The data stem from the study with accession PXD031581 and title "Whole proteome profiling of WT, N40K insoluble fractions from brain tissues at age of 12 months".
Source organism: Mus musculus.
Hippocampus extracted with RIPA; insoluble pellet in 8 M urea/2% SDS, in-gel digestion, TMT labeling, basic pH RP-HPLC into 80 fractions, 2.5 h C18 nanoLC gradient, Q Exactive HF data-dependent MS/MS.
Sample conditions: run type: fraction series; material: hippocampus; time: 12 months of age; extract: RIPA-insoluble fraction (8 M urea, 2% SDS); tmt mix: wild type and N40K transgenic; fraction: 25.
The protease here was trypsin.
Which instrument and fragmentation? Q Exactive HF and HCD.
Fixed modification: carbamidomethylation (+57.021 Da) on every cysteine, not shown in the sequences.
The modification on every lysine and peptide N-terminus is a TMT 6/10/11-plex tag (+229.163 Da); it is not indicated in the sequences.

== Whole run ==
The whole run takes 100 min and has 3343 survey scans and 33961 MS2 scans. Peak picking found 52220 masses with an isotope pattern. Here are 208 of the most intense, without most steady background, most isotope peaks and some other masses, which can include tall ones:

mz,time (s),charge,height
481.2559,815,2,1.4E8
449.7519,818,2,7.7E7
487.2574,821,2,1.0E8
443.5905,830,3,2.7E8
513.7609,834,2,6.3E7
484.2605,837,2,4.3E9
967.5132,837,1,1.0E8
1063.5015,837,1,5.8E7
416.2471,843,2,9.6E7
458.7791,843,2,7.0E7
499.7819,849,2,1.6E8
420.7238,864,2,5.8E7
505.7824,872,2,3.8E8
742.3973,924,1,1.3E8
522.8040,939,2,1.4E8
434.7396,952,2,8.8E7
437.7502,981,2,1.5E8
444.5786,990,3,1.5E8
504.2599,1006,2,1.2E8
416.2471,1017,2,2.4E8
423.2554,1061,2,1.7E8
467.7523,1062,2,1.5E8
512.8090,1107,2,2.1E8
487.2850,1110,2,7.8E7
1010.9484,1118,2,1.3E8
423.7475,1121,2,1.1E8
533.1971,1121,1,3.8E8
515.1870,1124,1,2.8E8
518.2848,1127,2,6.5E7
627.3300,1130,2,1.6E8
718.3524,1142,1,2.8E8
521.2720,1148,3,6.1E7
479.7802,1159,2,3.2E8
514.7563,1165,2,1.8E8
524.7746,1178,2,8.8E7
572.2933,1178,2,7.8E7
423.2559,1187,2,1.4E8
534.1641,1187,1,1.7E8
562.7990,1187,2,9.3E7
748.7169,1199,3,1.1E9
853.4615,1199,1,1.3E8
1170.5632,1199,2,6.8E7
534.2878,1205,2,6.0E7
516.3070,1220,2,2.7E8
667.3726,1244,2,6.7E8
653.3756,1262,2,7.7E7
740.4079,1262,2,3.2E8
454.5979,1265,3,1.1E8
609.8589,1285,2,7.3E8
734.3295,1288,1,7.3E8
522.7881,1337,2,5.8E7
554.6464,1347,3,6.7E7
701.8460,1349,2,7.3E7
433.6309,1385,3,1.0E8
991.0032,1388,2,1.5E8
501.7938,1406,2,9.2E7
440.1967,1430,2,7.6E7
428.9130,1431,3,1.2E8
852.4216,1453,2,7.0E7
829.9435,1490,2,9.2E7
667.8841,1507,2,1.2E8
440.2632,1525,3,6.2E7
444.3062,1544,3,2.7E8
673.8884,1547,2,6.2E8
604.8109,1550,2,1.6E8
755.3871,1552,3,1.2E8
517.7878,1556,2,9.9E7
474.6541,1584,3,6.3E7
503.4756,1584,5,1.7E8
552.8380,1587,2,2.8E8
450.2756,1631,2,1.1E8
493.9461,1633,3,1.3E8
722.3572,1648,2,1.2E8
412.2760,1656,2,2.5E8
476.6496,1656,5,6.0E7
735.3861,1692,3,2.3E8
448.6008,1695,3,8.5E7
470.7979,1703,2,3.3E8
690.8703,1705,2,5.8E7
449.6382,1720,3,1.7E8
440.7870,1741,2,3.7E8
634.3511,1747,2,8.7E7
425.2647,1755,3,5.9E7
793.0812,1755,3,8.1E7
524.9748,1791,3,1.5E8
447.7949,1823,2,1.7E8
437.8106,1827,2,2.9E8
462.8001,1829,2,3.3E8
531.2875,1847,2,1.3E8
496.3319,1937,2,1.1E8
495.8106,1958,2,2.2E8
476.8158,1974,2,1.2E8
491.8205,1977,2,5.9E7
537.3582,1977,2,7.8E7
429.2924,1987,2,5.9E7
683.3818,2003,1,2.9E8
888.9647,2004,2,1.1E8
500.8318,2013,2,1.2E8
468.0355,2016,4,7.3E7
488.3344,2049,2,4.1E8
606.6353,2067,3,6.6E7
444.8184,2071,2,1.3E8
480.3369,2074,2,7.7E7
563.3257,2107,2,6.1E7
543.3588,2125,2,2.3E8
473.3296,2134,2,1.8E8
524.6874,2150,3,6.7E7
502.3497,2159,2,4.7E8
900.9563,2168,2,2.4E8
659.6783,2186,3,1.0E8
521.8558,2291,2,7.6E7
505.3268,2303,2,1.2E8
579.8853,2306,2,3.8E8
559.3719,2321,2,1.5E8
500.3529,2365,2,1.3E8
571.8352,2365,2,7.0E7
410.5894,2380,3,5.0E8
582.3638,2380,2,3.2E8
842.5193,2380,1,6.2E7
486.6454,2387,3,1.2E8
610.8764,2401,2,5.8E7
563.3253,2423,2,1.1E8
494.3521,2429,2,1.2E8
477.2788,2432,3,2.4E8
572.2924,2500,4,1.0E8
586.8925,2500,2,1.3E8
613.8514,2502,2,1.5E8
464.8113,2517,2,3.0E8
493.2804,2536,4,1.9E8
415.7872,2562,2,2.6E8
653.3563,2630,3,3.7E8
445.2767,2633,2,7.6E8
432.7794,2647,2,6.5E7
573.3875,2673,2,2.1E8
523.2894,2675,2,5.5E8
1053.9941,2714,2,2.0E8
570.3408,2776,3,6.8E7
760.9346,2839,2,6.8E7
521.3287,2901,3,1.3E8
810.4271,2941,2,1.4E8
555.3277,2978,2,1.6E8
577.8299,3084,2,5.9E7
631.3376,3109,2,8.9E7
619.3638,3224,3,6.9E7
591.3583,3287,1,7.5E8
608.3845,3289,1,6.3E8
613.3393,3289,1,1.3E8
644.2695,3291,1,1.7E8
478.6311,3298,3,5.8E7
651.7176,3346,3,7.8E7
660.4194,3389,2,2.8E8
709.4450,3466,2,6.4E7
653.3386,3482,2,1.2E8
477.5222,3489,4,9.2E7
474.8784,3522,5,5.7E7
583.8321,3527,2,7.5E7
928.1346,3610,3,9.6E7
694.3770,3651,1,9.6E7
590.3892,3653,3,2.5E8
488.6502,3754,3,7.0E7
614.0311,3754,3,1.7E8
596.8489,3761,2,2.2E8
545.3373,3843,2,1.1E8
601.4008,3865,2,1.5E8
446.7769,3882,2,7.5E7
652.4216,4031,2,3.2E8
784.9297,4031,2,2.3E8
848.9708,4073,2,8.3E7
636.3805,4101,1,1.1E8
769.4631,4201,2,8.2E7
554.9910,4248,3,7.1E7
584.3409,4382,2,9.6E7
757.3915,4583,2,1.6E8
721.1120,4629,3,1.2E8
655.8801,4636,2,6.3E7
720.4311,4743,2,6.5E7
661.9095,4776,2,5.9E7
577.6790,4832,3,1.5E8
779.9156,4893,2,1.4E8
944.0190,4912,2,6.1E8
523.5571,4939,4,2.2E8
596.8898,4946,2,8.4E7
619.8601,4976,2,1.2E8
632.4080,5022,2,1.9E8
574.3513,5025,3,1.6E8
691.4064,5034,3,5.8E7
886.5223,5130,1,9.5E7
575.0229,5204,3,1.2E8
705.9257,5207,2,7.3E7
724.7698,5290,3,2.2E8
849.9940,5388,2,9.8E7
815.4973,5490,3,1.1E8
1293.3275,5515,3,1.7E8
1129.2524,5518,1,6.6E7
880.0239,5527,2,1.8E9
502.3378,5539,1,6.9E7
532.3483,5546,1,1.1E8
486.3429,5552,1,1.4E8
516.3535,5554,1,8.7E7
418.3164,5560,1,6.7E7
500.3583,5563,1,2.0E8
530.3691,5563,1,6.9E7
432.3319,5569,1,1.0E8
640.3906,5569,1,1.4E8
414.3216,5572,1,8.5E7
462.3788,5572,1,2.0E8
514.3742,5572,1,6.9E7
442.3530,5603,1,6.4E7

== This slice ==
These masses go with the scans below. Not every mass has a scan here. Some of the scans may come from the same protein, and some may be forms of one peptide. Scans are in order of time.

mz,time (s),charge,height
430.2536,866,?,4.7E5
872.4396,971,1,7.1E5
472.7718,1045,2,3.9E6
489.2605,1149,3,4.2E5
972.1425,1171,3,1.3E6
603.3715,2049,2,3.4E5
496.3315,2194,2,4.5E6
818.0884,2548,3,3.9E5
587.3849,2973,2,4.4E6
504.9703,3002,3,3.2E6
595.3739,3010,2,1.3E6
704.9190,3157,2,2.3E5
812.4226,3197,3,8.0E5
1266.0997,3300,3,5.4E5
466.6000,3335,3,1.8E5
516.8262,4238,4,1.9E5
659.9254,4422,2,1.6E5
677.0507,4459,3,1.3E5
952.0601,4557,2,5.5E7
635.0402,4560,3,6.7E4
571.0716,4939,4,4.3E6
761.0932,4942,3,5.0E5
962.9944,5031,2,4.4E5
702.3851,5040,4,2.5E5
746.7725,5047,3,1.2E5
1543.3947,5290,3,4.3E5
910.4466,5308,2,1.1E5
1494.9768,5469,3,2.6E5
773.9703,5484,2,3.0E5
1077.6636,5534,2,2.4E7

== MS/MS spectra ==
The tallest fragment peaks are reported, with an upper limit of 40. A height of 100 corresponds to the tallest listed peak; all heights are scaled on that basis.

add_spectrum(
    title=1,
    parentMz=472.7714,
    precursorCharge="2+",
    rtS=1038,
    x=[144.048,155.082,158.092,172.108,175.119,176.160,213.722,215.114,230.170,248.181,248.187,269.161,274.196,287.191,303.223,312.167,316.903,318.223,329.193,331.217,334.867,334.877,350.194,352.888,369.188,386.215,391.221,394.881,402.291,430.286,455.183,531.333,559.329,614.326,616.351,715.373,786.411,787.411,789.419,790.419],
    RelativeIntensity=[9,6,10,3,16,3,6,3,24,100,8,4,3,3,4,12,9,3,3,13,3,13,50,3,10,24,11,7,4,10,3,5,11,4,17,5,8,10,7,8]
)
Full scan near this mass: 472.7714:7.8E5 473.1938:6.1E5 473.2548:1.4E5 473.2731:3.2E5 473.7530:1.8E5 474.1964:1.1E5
What it could be:
* TVEGPGR (80%)
Assignments: y1-NH3 (158.09) | y1 (175.12) | y2-NH3 (215.11) | intact tag (230.17) | a1 (303.22) | y3-NH3 (312.17) | y3 (329.19) | b1 (331.22) | y4-NH3 (369.19) | y4 (386.22) | a2 (402.29) | b2 (430.29) | a3 (531.33) | b3 (559.33) | y6 (614.33) | b4 (616.35)

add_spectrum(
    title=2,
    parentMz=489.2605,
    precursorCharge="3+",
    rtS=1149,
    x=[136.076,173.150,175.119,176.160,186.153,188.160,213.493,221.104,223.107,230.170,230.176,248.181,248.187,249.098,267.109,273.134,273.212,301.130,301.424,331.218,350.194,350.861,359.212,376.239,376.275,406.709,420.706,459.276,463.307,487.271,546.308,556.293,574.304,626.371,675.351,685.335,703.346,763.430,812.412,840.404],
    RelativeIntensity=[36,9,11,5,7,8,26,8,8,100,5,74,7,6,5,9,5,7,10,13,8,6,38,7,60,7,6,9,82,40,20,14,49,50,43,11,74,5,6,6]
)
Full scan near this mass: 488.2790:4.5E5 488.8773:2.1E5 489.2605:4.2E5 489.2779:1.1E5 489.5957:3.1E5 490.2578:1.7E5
What it could be:
* EQSEHYSK (99%)
Assignments: immonium Y (136.08) | intact tag (230.17) | internal EH-H2O (249.10) | internal EH (267.11) | internal HY-CO (273.13) | internal HY (301.13) | a1 (331.22) | b1 (359.21) | y1 (376.28) | b5 2+ (420.71) | a2 (459.28) | y2 (463.31) | b2 (487.27) | a3 (546.31) | b3-H2O (556.29) | b3 (574.30) | y3 (626.37) | a4 (675.35) | b4-H2O (685.34) | b4 (703.35) | y4 (763.43) | a5 (812.41) | b5 (840.40)

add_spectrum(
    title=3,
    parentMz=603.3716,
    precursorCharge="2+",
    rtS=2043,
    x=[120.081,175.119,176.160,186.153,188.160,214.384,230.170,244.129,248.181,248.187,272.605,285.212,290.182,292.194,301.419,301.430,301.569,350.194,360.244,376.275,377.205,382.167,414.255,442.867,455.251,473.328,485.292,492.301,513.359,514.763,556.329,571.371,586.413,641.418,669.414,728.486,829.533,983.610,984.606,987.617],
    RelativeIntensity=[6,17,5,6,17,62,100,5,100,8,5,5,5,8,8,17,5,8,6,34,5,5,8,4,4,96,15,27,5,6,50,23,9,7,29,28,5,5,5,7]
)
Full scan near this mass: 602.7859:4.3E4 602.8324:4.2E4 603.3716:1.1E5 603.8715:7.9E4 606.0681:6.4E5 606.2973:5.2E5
What it could be:
* M[+15.9949]TAALPK (99%)
Assignments: intact tag (230.17) | internal TAA (244.13) | y1 (376.28) | b1 (377.21) | b2-CH4SO (414.26) | y2 (473.33) | b3-CH4SO (485.29) | b4-CH4SO (556.33) | parent-CH4SO 2+ (571.37) | y3 (586.41) | b5-CH4SO (669.41) | y5 (728.49) | y6 (829.53)

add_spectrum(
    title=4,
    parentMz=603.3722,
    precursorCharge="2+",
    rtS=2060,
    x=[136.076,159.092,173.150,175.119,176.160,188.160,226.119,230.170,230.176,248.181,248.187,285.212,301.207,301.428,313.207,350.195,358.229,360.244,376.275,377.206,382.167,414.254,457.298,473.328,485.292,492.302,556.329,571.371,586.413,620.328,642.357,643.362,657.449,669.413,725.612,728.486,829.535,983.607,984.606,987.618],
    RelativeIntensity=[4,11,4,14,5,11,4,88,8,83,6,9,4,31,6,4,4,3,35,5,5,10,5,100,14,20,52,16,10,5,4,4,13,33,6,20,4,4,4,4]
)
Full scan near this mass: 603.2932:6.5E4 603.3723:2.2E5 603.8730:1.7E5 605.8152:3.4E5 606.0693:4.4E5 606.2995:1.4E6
Same precursor as scan 3 and at about the same time. Shared peaks include that scan's b1, y1, y2, y3, y5 and y6.
What it could be:
* M[+15.9949]TAALPK (99%)
Assignments: intact tag (230.17) | y1 (376.28) | b1 (377.21) | b2-CH4SO (414.25) | y2 (473.33) | b3-CH4SO (485.29) | b4-CH4SO (556.33) | parent-CH4SO 2+ (571.37) | y3 (586.41) | b4 (620.33) | y4 (657.45) | b5-CH4SO (669.41) | y5 (728.49) | y6 (829.54)

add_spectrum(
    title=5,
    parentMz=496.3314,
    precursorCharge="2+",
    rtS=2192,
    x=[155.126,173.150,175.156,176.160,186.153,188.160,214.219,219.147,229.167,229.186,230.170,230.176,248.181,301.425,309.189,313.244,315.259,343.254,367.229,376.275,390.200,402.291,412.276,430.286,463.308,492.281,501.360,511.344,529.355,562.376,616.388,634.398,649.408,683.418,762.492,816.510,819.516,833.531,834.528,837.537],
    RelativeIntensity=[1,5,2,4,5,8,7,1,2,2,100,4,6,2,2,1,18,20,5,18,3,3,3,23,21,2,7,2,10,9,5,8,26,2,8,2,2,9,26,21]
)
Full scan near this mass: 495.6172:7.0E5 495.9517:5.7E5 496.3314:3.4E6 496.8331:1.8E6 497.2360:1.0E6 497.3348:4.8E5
What it could be: none found

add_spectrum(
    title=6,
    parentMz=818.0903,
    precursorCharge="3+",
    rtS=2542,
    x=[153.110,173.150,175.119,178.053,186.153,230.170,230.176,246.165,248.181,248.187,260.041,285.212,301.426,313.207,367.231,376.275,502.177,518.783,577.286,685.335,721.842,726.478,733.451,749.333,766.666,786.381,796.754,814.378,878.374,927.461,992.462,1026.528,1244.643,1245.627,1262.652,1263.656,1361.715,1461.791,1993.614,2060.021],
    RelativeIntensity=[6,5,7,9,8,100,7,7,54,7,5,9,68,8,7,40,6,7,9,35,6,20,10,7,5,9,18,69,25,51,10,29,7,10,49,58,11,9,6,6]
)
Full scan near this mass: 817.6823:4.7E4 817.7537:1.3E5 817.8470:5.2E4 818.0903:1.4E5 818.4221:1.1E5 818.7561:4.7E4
What it could be:
* M[+15.9949]AEGDELVVPETSDNSRK picked at isotope +1 (90%)
Assignments: intact tag (230.17) | y4 2+ (367.23) | y1 (376.28) | y7 2+ (518.78) | b3 (577.29) | b5-CH4SO (685.34) | y4 (733.45) | b5 (749.33) | b6-CH4SO (814.38) | b6 (878.37) | b7-CH4SO (927.46) | b8-CH4SO (1026.53) | y9-H2O (1244.64) | y9-NH3 (1245.63) | y9 (1262.65) | y9 iso1 (1263.66) | y10 (1361.72)

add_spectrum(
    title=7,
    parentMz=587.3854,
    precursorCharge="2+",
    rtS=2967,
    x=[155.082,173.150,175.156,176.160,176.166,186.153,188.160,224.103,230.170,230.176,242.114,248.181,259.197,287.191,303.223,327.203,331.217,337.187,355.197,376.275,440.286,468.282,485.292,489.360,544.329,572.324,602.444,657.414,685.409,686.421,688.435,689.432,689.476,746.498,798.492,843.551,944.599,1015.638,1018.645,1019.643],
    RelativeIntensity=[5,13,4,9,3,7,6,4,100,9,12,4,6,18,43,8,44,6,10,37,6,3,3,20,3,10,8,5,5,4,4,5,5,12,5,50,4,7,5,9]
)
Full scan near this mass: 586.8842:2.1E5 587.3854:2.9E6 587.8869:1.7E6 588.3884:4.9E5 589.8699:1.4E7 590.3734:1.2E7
What it could be:
* TPGSLLK (99%)
Assignments: internal PG (155.08) | internal PGS-H2O (224.10) | intact tag (230.17) | internal PGS (242.11) | a1 (303.22) | b1 (331.22) | internal PGSL (355.20) | y1 (376.28) | internal PGSLL (468.28) | b3 (485.29) | y2 (489.36) | a4 (544.33) | b4 (572.32) | y3 (602.44) | a5 (657.41) | b5 (685.41) | y4 (689.48) | y5 (746.50) | b6 (798.49) | y6 (843.55)

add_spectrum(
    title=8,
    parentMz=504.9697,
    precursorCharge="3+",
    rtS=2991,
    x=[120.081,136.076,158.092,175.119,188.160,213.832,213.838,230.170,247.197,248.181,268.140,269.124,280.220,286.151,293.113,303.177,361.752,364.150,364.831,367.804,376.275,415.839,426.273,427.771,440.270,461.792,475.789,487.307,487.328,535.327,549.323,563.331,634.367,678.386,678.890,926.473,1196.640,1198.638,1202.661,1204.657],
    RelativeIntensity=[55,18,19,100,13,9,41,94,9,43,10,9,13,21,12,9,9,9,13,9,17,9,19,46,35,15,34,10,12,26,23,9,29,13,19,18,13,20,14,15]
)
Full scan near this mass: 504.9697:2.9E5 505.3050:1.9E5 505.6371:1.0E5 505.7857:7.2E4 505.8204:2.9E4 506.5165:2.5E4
What it could be:
* KYEAFLQR (99%)
Assignments: immonium F (120.08) | immonium Y (136.08) | y1-NH3 (158.09) | y1 (175.12) | intact tag (230.17) | y2-NH3 (286.15) | internal YE (293.11) | y2 (303.18) | internal YEA (364.15) | b3 2+ (440.27) | b4 2+ (475.79) | b5 2+ (549.32) | y4 (563.33) | y5 (634.37) | y7 (926.47)

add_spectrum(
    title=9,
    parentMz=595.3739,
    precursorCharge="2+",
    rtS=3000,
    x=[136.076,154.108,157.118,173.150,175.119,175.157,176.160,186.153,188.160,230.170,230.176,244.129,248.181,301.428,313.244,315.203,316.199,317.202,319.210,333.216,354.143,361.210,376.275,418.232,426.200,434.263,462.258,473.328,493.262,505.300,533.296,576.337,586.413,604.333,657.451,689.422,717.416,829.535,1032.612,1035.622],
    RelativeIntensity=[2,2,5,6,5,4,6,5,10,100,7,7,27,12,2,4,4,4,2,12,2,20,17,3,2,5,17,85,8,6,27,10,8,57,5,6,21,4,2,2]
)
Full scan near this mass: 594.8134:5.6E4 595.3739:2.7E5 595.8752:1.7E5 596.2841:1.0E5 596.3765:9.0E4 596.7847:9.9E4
Against scan 3, the neutral mass is about 16.00 Da lighter. The peaks in common include that scan's y1, y2, y3 and y6. Shifted by that mass: that scan's b1 to 361.21.
What it could be:
* MTAALPK (99%)
Assignments: intact tag (230.17) | internal TAA (244.13) | a1 (333.22) | b1 (361.21) | y1 (376.28) | a2 (434.26) | b2 (462.26) | y2 (473.33) | a3 (505.30) | b3 (533.30) | a4 (576.34) | y3 (586.41) | b4 (604.33) | y4 (657.45) | a5 (689.42) | b5 (717.42) | y6 (829.54)

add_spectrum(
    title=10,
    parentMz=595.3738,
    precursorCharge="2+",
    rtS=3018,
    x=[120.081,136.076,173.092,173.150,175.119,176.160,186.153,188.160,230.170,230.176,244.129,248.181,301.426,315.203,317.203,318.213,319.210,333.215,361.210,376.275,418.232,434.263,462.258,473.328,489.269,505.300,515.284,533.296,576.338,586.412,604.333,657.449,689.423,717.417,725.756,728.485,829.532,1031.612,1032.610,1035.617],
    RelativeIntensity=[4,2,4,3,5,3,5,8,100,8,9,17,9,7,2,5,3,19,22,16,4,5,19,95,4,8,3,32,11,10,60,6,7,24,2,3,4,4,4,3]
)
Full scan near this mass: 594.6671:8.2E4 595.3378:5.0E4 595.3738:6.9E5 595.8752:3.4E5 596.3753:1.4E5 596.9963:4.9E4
The same precursor as scan 9 and at about the same time. Recurring here: that scan's b3, b4, b5, y1, y2, y3, y4 and y6.
What it could be:
* MTAALPK (99%)
Assignments: internal TA (173.09) | intact tag (230.17) | internal TAA (244.13) | a1 (333.22) | b1 (361.21) | y1 (376.28) | a2 (434.26) | b2 (462.26) | y2 (473.33) | a3 (505.30) | b3-H2O (515.28) | b3 (533.30) | a4 (576.34) | y3 (586.41) | b4 (604.33) | y4 (657.45) | a5 (689.42) | b5 (717.42) | y5 (728.49) | y6 (829.53)

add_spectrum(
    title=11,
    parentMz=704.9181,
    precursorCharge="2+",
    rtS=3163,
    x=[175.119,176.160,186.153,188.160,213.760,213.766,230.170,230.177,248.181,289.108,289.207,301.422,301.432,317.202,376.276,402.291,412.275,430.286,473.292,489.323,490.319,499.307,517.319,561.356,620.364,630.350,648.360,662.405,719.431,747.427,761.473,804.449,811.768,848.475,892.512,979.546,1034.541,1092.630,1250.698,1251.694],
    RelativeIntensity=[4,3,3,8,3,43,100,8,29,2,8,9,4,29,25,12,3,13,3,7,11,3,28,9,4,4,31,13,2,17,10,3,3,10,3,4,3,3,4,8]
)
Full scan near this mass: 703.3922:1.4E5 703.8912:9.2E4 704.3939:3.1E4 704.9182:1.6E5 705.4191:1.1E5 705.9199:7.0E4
What it could be:
* SLSMVTANK (99%)
Assignments: intact tag (230.17) | a1 (289.21) | b1 (317.20) | y1 (376.28) | a2 (402.29) | b2-H2O (412.28) | b2 (430.29) | y2-NH3 (473.29) | a3 (489.32) | y2 (490.32) | b3-H2O (499.31) | b3 (517.32) | y3 (561.36) | a4 (620.36) | b4-H2O (630.35) | b4 (648.36) | y4 (662.41) | a5 (719.43) | b5 (747.43) | y5 (761.47) | b6 (848.48) | y6 (892.51) | y7 (979.55) | y8 (1092.63)

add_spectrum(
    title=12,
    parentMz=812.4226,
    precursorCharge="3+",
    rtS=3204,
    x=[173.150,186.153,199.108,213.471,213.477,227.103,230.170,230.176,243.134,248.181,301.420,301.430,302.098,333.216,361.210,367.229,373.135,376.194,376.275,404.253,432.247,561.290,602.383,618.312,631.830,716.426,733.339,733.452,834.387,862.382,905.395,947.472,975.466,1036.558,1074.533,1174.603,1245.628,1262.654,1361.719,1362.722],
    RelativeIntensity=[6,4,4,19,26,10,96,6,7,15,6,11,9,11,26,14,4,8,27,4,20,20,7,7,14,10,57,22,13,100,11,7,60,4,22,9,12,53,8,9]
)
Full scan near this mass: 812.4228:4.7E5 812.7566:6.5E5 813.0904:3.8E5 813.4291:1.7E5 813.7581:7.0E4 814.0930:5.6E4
What it could be:
* MAEGDELVVPETSDNSRK (99%)
Assignments: internal PE-CO (199.11) | internal PE (227.10) | intact tag (230.17) | internal EL (243.13) | internal EGD (302.10) | a1 (333.22) | b1 (361.21) | y4 2+ (367.23) | internal AEGD (373.14) | y1 (376.28) | a2 (404.25) | b2 (432.25) | b3 (561.29) | y3-NH3 (602.38) | b4 (618.31) | y9 2+ (631.83) | y4-NH3 (716.43) | b5 (733.34) | y4 (733.45) | a6 (834.39) | b6 (862.38) | a7 (947.47) | b7 (975.47) | y7 (1036.56) | b8 (1074.53) | y9-NH3 (1245.63) | y9 (1262.65) | y10 (1361.72) | y10 iso1 (1362.72)

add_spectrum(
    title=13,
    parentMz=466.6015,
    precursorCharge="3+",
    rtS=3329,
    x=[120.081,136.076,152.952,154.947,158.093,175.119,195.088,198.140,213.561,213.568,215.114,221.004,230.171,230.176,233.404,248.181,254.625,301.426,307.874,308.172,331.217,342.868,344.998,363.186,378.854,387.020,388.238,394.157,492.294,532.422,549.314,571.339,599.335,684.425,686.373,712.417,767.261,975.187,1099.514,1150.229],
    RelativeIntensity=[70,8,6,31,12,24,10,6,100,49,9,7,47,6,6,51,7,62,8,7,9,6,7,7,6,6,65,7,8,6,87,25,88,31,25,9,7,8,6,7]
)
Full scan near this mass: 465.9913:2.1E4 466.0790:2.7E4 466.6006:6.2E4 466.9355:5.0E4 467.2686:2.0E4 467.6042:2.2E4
What it could be:
* TGPNLHGLFGR (99%)
Assignments: immonium F (120.08) | y1-NH3 (158.09) | y1 (175.12) | internal HG (195.09) | y2-NH3 (215.11) | intact tag (230.17) | internal LHG (308.17) | b1 (331.22) | b2 (388.24) | y4 (492.29) | y5 (549.31) | a4 (571.34) | b4 (599.34) | a5 (684.43) | y6 (686.37) | b5 (712.42)

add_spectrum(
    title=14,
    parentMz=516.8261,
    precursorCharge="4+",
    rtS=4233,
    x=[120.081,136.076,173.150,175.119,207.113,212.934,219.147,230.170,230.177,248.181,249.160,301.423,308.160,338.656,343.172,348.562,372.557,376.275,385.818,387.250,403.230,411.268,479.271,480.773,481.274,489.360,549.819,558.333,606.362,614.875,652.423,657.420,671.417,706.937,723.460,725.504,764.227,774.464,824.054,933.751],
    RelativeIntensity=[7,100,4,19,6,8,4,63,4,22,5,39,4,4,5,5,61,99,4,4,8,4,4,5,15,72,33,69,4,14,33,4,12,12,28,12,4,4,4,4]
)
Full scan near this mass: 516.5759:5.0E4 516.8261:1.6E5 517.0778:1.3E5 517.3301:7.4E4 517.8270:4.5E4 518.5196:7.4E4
What it could be:
* KGERADLIAYLK (99%)
Assignments: immonium Y (136.08) | intact tag (230.17) | internal GER (343.17) | b6 3+ (372.56) | y1 (376.28) | b3 2+ (387.25) | y2 (489.36) | b6-NH3 2+ (549.82) | b6 2+ (558.33) | b7-NH3 2+ (606.36) | b7 2+ (614.88) | y3 (652.42) | b8 2+ (671.42) | b9 2+ (706.94) | y4 (723.46)

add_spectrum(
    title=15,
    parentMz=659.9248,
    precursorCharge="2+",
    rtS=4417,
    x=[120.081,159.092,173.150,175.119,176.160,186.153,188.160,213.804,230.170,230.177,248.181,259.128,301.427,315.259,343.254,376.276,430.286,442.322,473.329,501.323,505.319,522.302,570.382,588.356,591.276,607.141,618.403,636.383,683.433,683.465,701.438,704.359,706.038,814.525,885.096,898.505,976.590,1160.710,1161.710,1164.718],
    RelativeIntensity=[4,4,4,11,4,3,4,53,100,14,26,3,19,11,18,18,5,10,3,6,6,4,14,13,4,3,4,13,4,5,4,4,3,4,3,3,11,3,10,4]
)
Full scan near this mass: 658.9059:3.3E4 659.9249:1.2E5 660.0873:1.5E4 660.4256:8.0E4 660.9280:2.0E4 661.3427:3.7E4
What it could be:
* LSASILEK (99%)
Assignments: intact tag (230.17) | a1 (315.26) | b1 (343.25) | y1 (376.28) | b2 (430.29) | a3 (473.33) | b3 (501.32) | y2 (505.32) | b4 (588.36) | y3 (618.40) | b5-H2O (683.43) | b5 (701.44) | b6 (814.53) | y7 (976.59)

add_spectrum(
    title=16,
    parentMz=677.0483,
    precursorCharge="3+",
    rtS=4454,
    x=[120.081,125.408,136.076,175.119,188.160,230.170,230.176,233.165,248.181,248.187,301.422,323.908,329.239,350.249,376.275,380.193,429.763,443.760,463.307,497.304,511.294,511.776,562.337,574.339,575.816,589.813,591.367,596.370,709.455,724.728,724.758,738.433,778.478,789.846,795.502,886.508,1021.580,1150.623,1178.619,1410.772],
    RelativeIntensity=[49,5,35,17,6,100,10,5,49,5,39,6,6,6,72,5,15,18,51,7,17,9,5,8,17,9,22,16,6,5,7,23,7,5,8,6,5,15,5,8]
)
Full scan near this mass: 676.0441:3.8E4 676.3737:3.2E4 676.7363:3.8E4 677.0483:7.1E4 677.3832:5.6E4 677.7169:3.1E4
What it could be:
* RQVLCYELFQSK (99%)
Assignments: immonium F (120.08) | immonium Y (136.08) | intact tag (230.17) | y1 (376.28) | b5 2+ (443.76) | y2 (463.31) | b2-NH3 (497.30) | y3-NH3 (574.34) | b7 2+ (589.81) | y3 (591.37) | b3-NH3 (596.37) | b4-NH3 (709.46) | y4 (738.43) | b5 (886.51) | a7 (1150.62) | b7 (1178.62)

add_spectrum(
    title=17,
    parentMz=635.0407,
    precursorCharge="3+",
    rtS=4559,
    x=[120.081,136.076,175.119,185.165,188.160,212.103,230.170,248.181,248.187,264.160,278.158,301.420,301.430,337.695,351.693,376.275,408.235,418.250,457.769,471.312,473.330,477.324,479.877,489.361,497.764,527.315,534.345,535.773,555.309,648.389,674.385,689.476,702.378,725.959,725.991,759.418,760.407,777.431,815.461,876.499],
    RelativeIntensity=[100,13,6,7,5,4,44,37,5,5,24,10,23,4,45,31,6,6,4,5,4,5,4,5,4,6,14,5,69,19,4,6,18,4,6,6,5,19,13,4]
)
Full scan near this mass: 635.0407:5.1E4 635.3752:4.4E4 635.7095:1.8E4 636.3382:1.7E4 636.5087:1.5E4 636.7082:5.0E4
What it could be:
* TSHFLVLVENGTK (99%)
Assignments: immonium F (120.08) | intact tag (230.17) | b3 2+ (278.16) | b4 2+ (351.69) | y1 (376.28) | b5 2+ (408.24) | b2 (418.25) | b6 2+ (457.77) | y2 (477.32) | a3 (527.32) | y3 (534.35) | b3 (555.31) | y4 (648.39) | a4 (674.39) | b4 (702.38) | y5-H2O (759.42) | y5-NH3 (760.41) | y5 (777.43) | b5 (815.46) | y6 (876.50)

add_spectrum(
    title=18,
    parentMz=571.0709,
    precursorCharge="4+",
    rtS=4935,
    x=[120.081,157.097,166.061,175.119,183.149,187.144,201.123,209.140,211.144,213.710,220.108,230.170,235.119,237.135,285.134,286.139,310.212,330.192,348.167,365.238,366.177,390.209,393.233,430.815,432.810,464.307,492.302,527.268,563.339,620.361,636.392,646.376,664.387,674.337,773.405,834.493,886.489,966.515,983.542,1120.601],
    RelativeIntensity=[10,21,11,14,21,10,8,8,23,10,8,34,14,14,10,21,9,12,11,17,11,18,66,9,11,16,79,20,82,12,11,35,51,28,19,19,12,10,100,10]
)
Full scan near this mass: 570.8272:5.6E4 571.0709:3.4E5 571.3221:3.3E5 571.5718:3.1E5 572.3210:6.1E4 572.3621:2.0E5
What it could be:
* YVATLGVEVHPLVFHTNR (99%)
Assignments: immonium F (120.08) | internal GV (157.10) | y1 (175.12) | internal PL-CO (183.15) | internal VH-CO (209.14) | internal PL (211.14) | intact tag (230.17) | internal HP (235.12) | internal VH (237.14) | internal FH (285.13) | internal GVE (286.14) | internal PLV (310.21) | internal EVH-H2O (348.17) | a1 (365.24) | internal EVH (366.18) | y3 (390.21) | b1 (393.23) | a2 (464.31) | b2 (492.30) | y4 (527.27) | b3 (563.34) | a4 (636.39) | b4-H2O (646.38) | b4 (664.39) | y5 (674.34) | y6 (773.41) | b6 (834.49) | y7 (886.49) | y8-NH3 (966.52) | y8 (983.54) | y9 (1120.60)

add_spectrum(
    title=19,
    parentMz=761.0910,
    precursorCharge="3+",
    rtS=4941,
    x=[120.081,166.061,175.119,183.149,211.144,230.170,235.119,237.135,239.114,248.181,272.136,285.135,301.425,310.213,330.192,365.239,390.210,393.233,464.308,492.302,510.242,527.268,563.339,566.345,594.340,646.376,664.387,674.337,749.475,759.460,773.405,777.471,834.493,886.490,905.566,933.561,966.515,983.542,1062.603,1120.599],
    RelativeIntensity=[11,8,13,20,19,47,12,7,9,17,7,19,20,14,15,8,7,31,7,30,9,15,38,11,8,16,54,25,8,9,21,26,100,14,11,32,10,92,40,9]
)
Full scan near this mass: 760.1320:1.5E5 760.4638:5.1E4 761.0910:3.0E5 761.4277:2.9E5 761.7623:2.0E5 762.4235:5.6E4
The same neutral mass as scan 18, at another charge and at about the same time. Shared peaks include that scan's y1, y3, y4, y5, y6, y7, y8 and y9.
What it could be:
* YVATLGVEVHPLVFHTNR (99%)
Assignments: immonium F (120.08) | y1 (175.12) | internal PL-CO (183.15) | internal PL (211.14) | intact tag (230.17) | internal HP (235.12) | internal VH (237.14) | internal HT (239.11) | y2-NH3 (272.14) | internal FH (285.14) | internal PLV (310.21) | a1 (365.24) | y3 (390.21) | b1 (393.23) | a2 (464.31) | b2 (492.30) | y4-NH3 (510.24) | y4 (527.27) | b3 (563.34) | internal PLVFH (594.34) | b4-H2O (646.38) | b4 (664.39) | y5 (674.34) | a5 (749.48) | b5-H2O (759.46) | y6 (773.41) | b5 (777.47) | b6 (834.49) | y7 (886.49) | a7 (905.57) | b7 (933.56) | y8-NH3 (966.52) | y8 (983.54) | b8 (1062.60) | y9 (1120.60)

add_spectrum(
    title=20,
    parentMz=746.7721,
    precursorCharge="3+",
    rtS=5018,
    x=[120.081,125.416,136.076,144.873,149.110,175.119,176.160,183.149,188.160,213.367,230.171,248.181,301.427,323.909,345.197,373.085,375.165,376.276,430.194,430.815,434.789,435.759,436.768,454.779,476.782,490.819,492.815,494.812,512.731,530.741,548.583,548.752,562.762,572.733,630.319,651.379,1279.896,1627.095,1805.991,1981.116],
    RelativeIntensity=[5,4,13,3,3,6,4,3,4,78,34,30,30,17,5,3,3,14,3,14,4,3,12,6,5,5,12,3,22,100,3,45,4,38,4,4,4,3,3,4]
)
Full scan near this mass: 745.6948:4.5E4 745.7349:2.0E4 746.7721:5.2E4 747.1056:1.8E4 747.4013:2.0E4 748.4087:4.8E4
What it could be: unassigned

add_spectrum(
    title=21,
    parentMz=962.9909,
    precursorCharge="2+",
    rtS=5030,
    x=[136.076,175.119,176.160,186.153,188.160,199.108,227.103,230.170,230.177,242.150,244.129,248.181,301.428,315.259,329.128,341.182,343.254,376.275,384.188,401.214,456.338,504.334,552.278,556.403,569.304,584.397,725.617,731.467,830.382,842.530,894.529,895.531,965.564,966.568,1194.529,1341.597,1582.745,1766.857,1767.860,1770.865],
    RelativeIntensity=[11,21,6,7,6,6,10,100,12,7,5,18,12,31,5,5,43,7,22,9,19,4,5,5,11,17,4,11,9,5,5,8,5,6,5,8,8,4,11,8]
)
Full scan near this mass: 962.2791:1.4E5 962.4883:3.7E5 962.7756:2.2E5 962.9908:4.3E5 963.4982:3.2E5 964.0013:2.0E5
What it could be: no confident match

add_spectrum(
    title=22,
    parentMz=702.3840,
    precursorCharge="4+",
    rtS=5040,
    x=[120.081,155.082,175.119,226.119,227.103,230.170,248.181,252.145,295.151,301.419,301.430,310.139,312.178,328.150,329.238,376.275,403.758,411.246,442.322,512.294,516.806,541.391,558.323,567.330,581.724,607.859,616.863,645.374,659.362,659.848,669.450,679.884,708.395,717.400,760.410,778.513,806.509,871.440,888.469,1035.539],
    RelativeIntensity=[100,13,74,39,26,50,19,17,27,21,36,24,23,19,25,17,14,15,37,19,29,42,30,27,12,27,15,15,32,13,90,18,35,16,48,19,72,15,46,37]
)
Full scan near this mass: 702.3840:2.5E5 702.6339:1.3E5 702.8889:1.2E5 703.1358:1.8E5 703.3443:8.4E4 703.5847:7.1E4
What it could be:
* VIVQHPETVGSGPQLFQTFTVHR (99%)
Assignments: immonium F (120.08) | internal GP (155.08) | y1 (175.12) | internal PQ (226.12) | internal PE (227.10) | intact tag (230.17) | y2-NH3 (295.15) | internal PET-H2O (310.14) | y2 (312.18) | internal PET (328.15) | b1 (329.24) | b5 2+ (403.76) | y3 (411.25) | b2 (442.32) | y4 (512.29) | b7 2+ (516.81) | b3 (541.39) | b8-H2O 2+ (558.32) | b8 2+ (567.33) | b9-H2O 2+ (607.86) | b9 2+ (616.86) | b10 2+ (645.37) | y5 (659.36) | b4 (669.45) | b11-H2O 2+ (679.88) | b12-H2O 2+ (708.40) | b12 2+ (717.40) | y6 (760.41) | a5 (778.51) | b5 (806.51) | y7-NH3 (871.44) | y7 (888.47) | y8 (1035.54)

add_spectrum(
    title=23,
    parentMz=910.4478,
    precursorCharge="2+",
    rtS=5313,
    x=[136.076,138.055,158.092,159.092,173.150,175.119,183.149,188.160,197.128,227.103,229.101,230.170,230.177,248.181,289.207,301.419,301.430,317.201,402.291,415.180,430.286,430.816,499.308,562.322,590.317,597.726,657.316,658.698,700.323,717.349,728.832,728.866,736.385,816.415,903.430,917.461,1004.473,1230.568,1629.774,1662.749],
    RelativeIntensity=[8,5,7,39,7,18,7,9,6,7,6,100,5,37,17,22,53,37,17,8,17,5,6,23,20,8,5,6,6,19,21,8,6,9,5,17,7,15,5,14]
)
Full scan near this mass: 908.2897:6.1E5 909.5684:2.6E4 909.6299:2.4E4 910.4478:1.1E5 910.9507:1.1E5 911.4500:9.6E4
What it could be:
* SLCPETWPMWAGR (99%)
Assignments: y1-NH3 (158.09) | immonium W (159.09) | y1 (175.12) | internal PE (227.10) | internal PM (229.10) | intact tag (230.17) | a1 (289.21) | b1 (317.20) | a2 (402.29) | internal WPM (415.18) | b2 (430.29) | a3 (562.32) | b3 (590.32) | y6-NH3 (700.32) | y6 (717.35) | b5 (816.42) | y7 (903.43) | b6 (917.46) | y8 (1004.47) | y10 (1230.57)

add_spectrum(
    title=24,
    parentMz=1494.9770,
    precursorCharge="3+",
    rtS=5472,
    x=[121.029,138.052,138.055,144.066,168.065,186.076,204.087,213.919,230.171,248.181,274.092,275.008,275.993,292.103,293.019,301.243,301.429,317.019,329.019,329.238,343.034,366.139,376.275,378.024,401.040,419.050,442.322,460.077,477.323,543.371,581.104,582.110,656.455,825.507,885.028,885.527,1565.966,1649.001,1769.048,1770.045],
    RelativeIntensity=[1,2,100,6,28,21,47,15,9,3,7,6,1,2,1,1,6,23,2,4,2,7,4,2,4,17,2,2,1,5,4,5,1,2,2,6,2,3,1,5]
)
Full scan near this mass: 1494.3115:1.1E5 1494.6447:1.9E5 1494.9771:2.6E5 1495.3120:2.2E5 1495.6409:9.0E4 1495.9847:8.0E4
What it could be: no reliable match

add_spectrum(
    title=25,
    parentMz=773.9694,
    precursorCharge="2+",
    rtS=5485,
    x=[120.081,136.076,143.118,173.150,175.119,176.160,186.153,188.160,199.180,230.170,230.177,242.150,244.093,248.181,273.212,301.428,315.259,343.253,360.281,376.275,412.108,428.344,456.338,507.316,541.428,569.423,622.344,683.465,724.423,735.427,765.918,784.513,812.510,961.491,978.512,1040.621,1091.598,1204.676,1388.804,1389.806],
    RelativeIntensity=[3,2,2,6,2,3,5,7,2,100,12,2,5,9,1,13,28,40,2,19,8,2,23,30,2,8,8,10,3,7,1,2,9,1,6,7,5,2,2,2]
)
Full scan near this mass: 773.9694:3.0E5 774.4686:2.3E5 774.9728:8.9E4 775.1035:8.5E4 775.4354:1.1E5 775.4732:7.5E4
What it could be:
* LLLNELDMK (99%)
Assignments: intact tag (230.17) | internal NE (244.09) | a1 (315.26) | b1 (343.25) | y1 (376.28) | a2 (428.34) | b2 (456.34) | y2 (507.32) | a3 (541.43) | b3 (569.42) | y3 (622.34) | b4 (683.47) | y4 (735.43) | a5 (784.51) | b5 (812.51) | y6-NH3 (961.49) | y6 (978.51) | b7 (1040.62) | y7 (1091.60) | y8 (1204.68)

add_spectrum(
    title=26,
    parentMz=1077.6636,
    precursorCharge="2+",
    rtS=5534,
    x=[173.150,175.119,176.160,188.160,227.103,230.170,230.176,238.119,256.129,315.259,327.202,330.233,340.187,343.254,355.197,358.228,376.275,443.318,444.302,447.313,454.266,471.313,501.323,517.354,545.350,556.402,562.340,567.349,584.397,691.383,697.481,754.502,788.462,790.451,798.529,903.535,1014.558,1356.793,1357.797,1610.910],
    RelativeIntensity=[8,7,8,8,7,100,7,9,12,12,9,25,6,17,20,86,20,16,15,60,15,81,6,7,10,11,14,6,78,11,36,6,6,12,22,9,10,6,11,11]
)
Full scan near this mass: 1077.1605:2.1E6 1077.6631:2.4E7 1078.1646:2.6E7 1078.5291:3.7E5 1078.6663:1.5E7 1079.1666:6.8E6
What it could be:
* QLLLTPSAVVIVEDAK (99%)
Assignments: intact tag (230.17) | internal PSA-H2O (238.12) | internal PSA (256.13) | a1 (330.23) | internal PSAV (355.20) | b1 (358.23) | y1 (376.28) | a2 (443.32) | y2 (447.31) | internal PSAVV (454.27) | b2 (471.31) | a3 (556.40) | y3 (562.34) | internal PSAVVI (567.35) | b3 (584.40) | y4 (691.38) | b4 (697.48) | y5 (790.45) | b5 (798.53) | y6 (903.54) | y11 (1356.79)

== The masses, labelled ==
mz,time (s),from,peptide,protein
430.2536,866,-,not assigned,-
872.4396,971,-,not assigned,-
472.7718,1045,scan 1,TVEGPGR (uncertain),"Pcsk1, if the peptide is right"
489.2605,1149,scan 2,EQSEHYSK,Cdc42bpa
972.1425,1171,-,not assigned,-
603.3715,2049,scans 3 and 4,M[+15.9949]TAALPK,Pcsk1
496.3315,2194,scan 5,not assigned,-
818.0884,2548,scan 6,M[+15.9949]AEGDELVVPETSDNSRK picked at isotope +1,Cdc42bpa
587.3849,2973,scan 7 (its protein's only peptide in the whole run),TPGSLLK,Amer2 (or a close relative) (rests on one peptide)
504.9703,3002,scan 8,KYEAFLQR,Myo1c
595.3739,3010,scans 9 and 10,MTAALPK,Pcsk1
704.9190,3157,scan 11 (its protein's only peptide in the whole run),SLSMVTANK,Hid1 (rests on one peptide)
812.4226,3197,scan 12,MAEGDELVVPETSDNSRK,Cdc42bpa
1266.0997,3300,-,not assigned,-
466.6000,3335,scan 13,TGPNLHGLFGR,Cycs
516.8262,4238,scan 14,KGERADLIAYLK,Cycs
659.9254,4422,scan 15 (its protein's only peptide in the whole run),LSASILEK,Eef1akmt2 (rests on one peptide)
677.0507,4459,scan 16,RQVLCYELFQSK,Cdc42bpa
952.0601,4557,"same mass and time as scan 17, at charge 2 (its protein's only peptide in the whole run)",TSHFLVLVENGTK,Mettl17 (rests on one peptide)
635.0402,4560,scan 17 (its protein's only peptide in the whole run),TSHFLVLVENGTK,Mettl17 (rests on one peptide)
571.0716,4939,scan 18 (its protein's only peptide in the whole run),YVATLGVEVHPLVFHTNR,Ran (rests on one peptide)
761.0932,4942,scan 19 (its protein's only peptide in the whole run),YVATLGVEVHPLVFHTNR,Ran (rests on one peptide)
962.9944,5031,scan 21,not assigned,-
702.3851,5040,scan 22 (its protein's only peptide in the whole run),VIVQHPETVGSGPQLFQTFTVHR,Kctd3 (rests on one peptide)
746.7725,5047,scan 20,not assigned,-
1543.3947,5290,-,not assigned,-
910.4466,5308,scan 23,SLCPETWPMWAGR,Myo1c
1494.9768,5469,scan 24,not assigned,-
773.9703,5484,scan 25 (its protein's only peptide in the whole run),LLLNELDMK,Ccdc33 (rests on one peptide)
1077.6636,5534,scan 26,QLLLTPSAVVIVEDAK,Myo1c

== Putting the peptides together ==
- Scans 2, 6, 12 and 16: 3 peptides of Serine/threonine-protein kinase MRCK alpha (Cdc42bpa, Q3UU96). These scans cover residues 650-657, 1323-1334 and 1502-1519 of its 1719 residues.
- Scans 8, 23 and 26: 3 peptides of Unconventional myosin-Ic (Myo1c, Q9WTI7). These scans cover residues 667-674, 677-689 and 939-954 of its 1063 residues.
- Scans 13 and 14: 2 peptides of Cytochrome c, somatic (Cycs, P62897). These scans cover residues 29-39 and 89-100 of its 105 residues.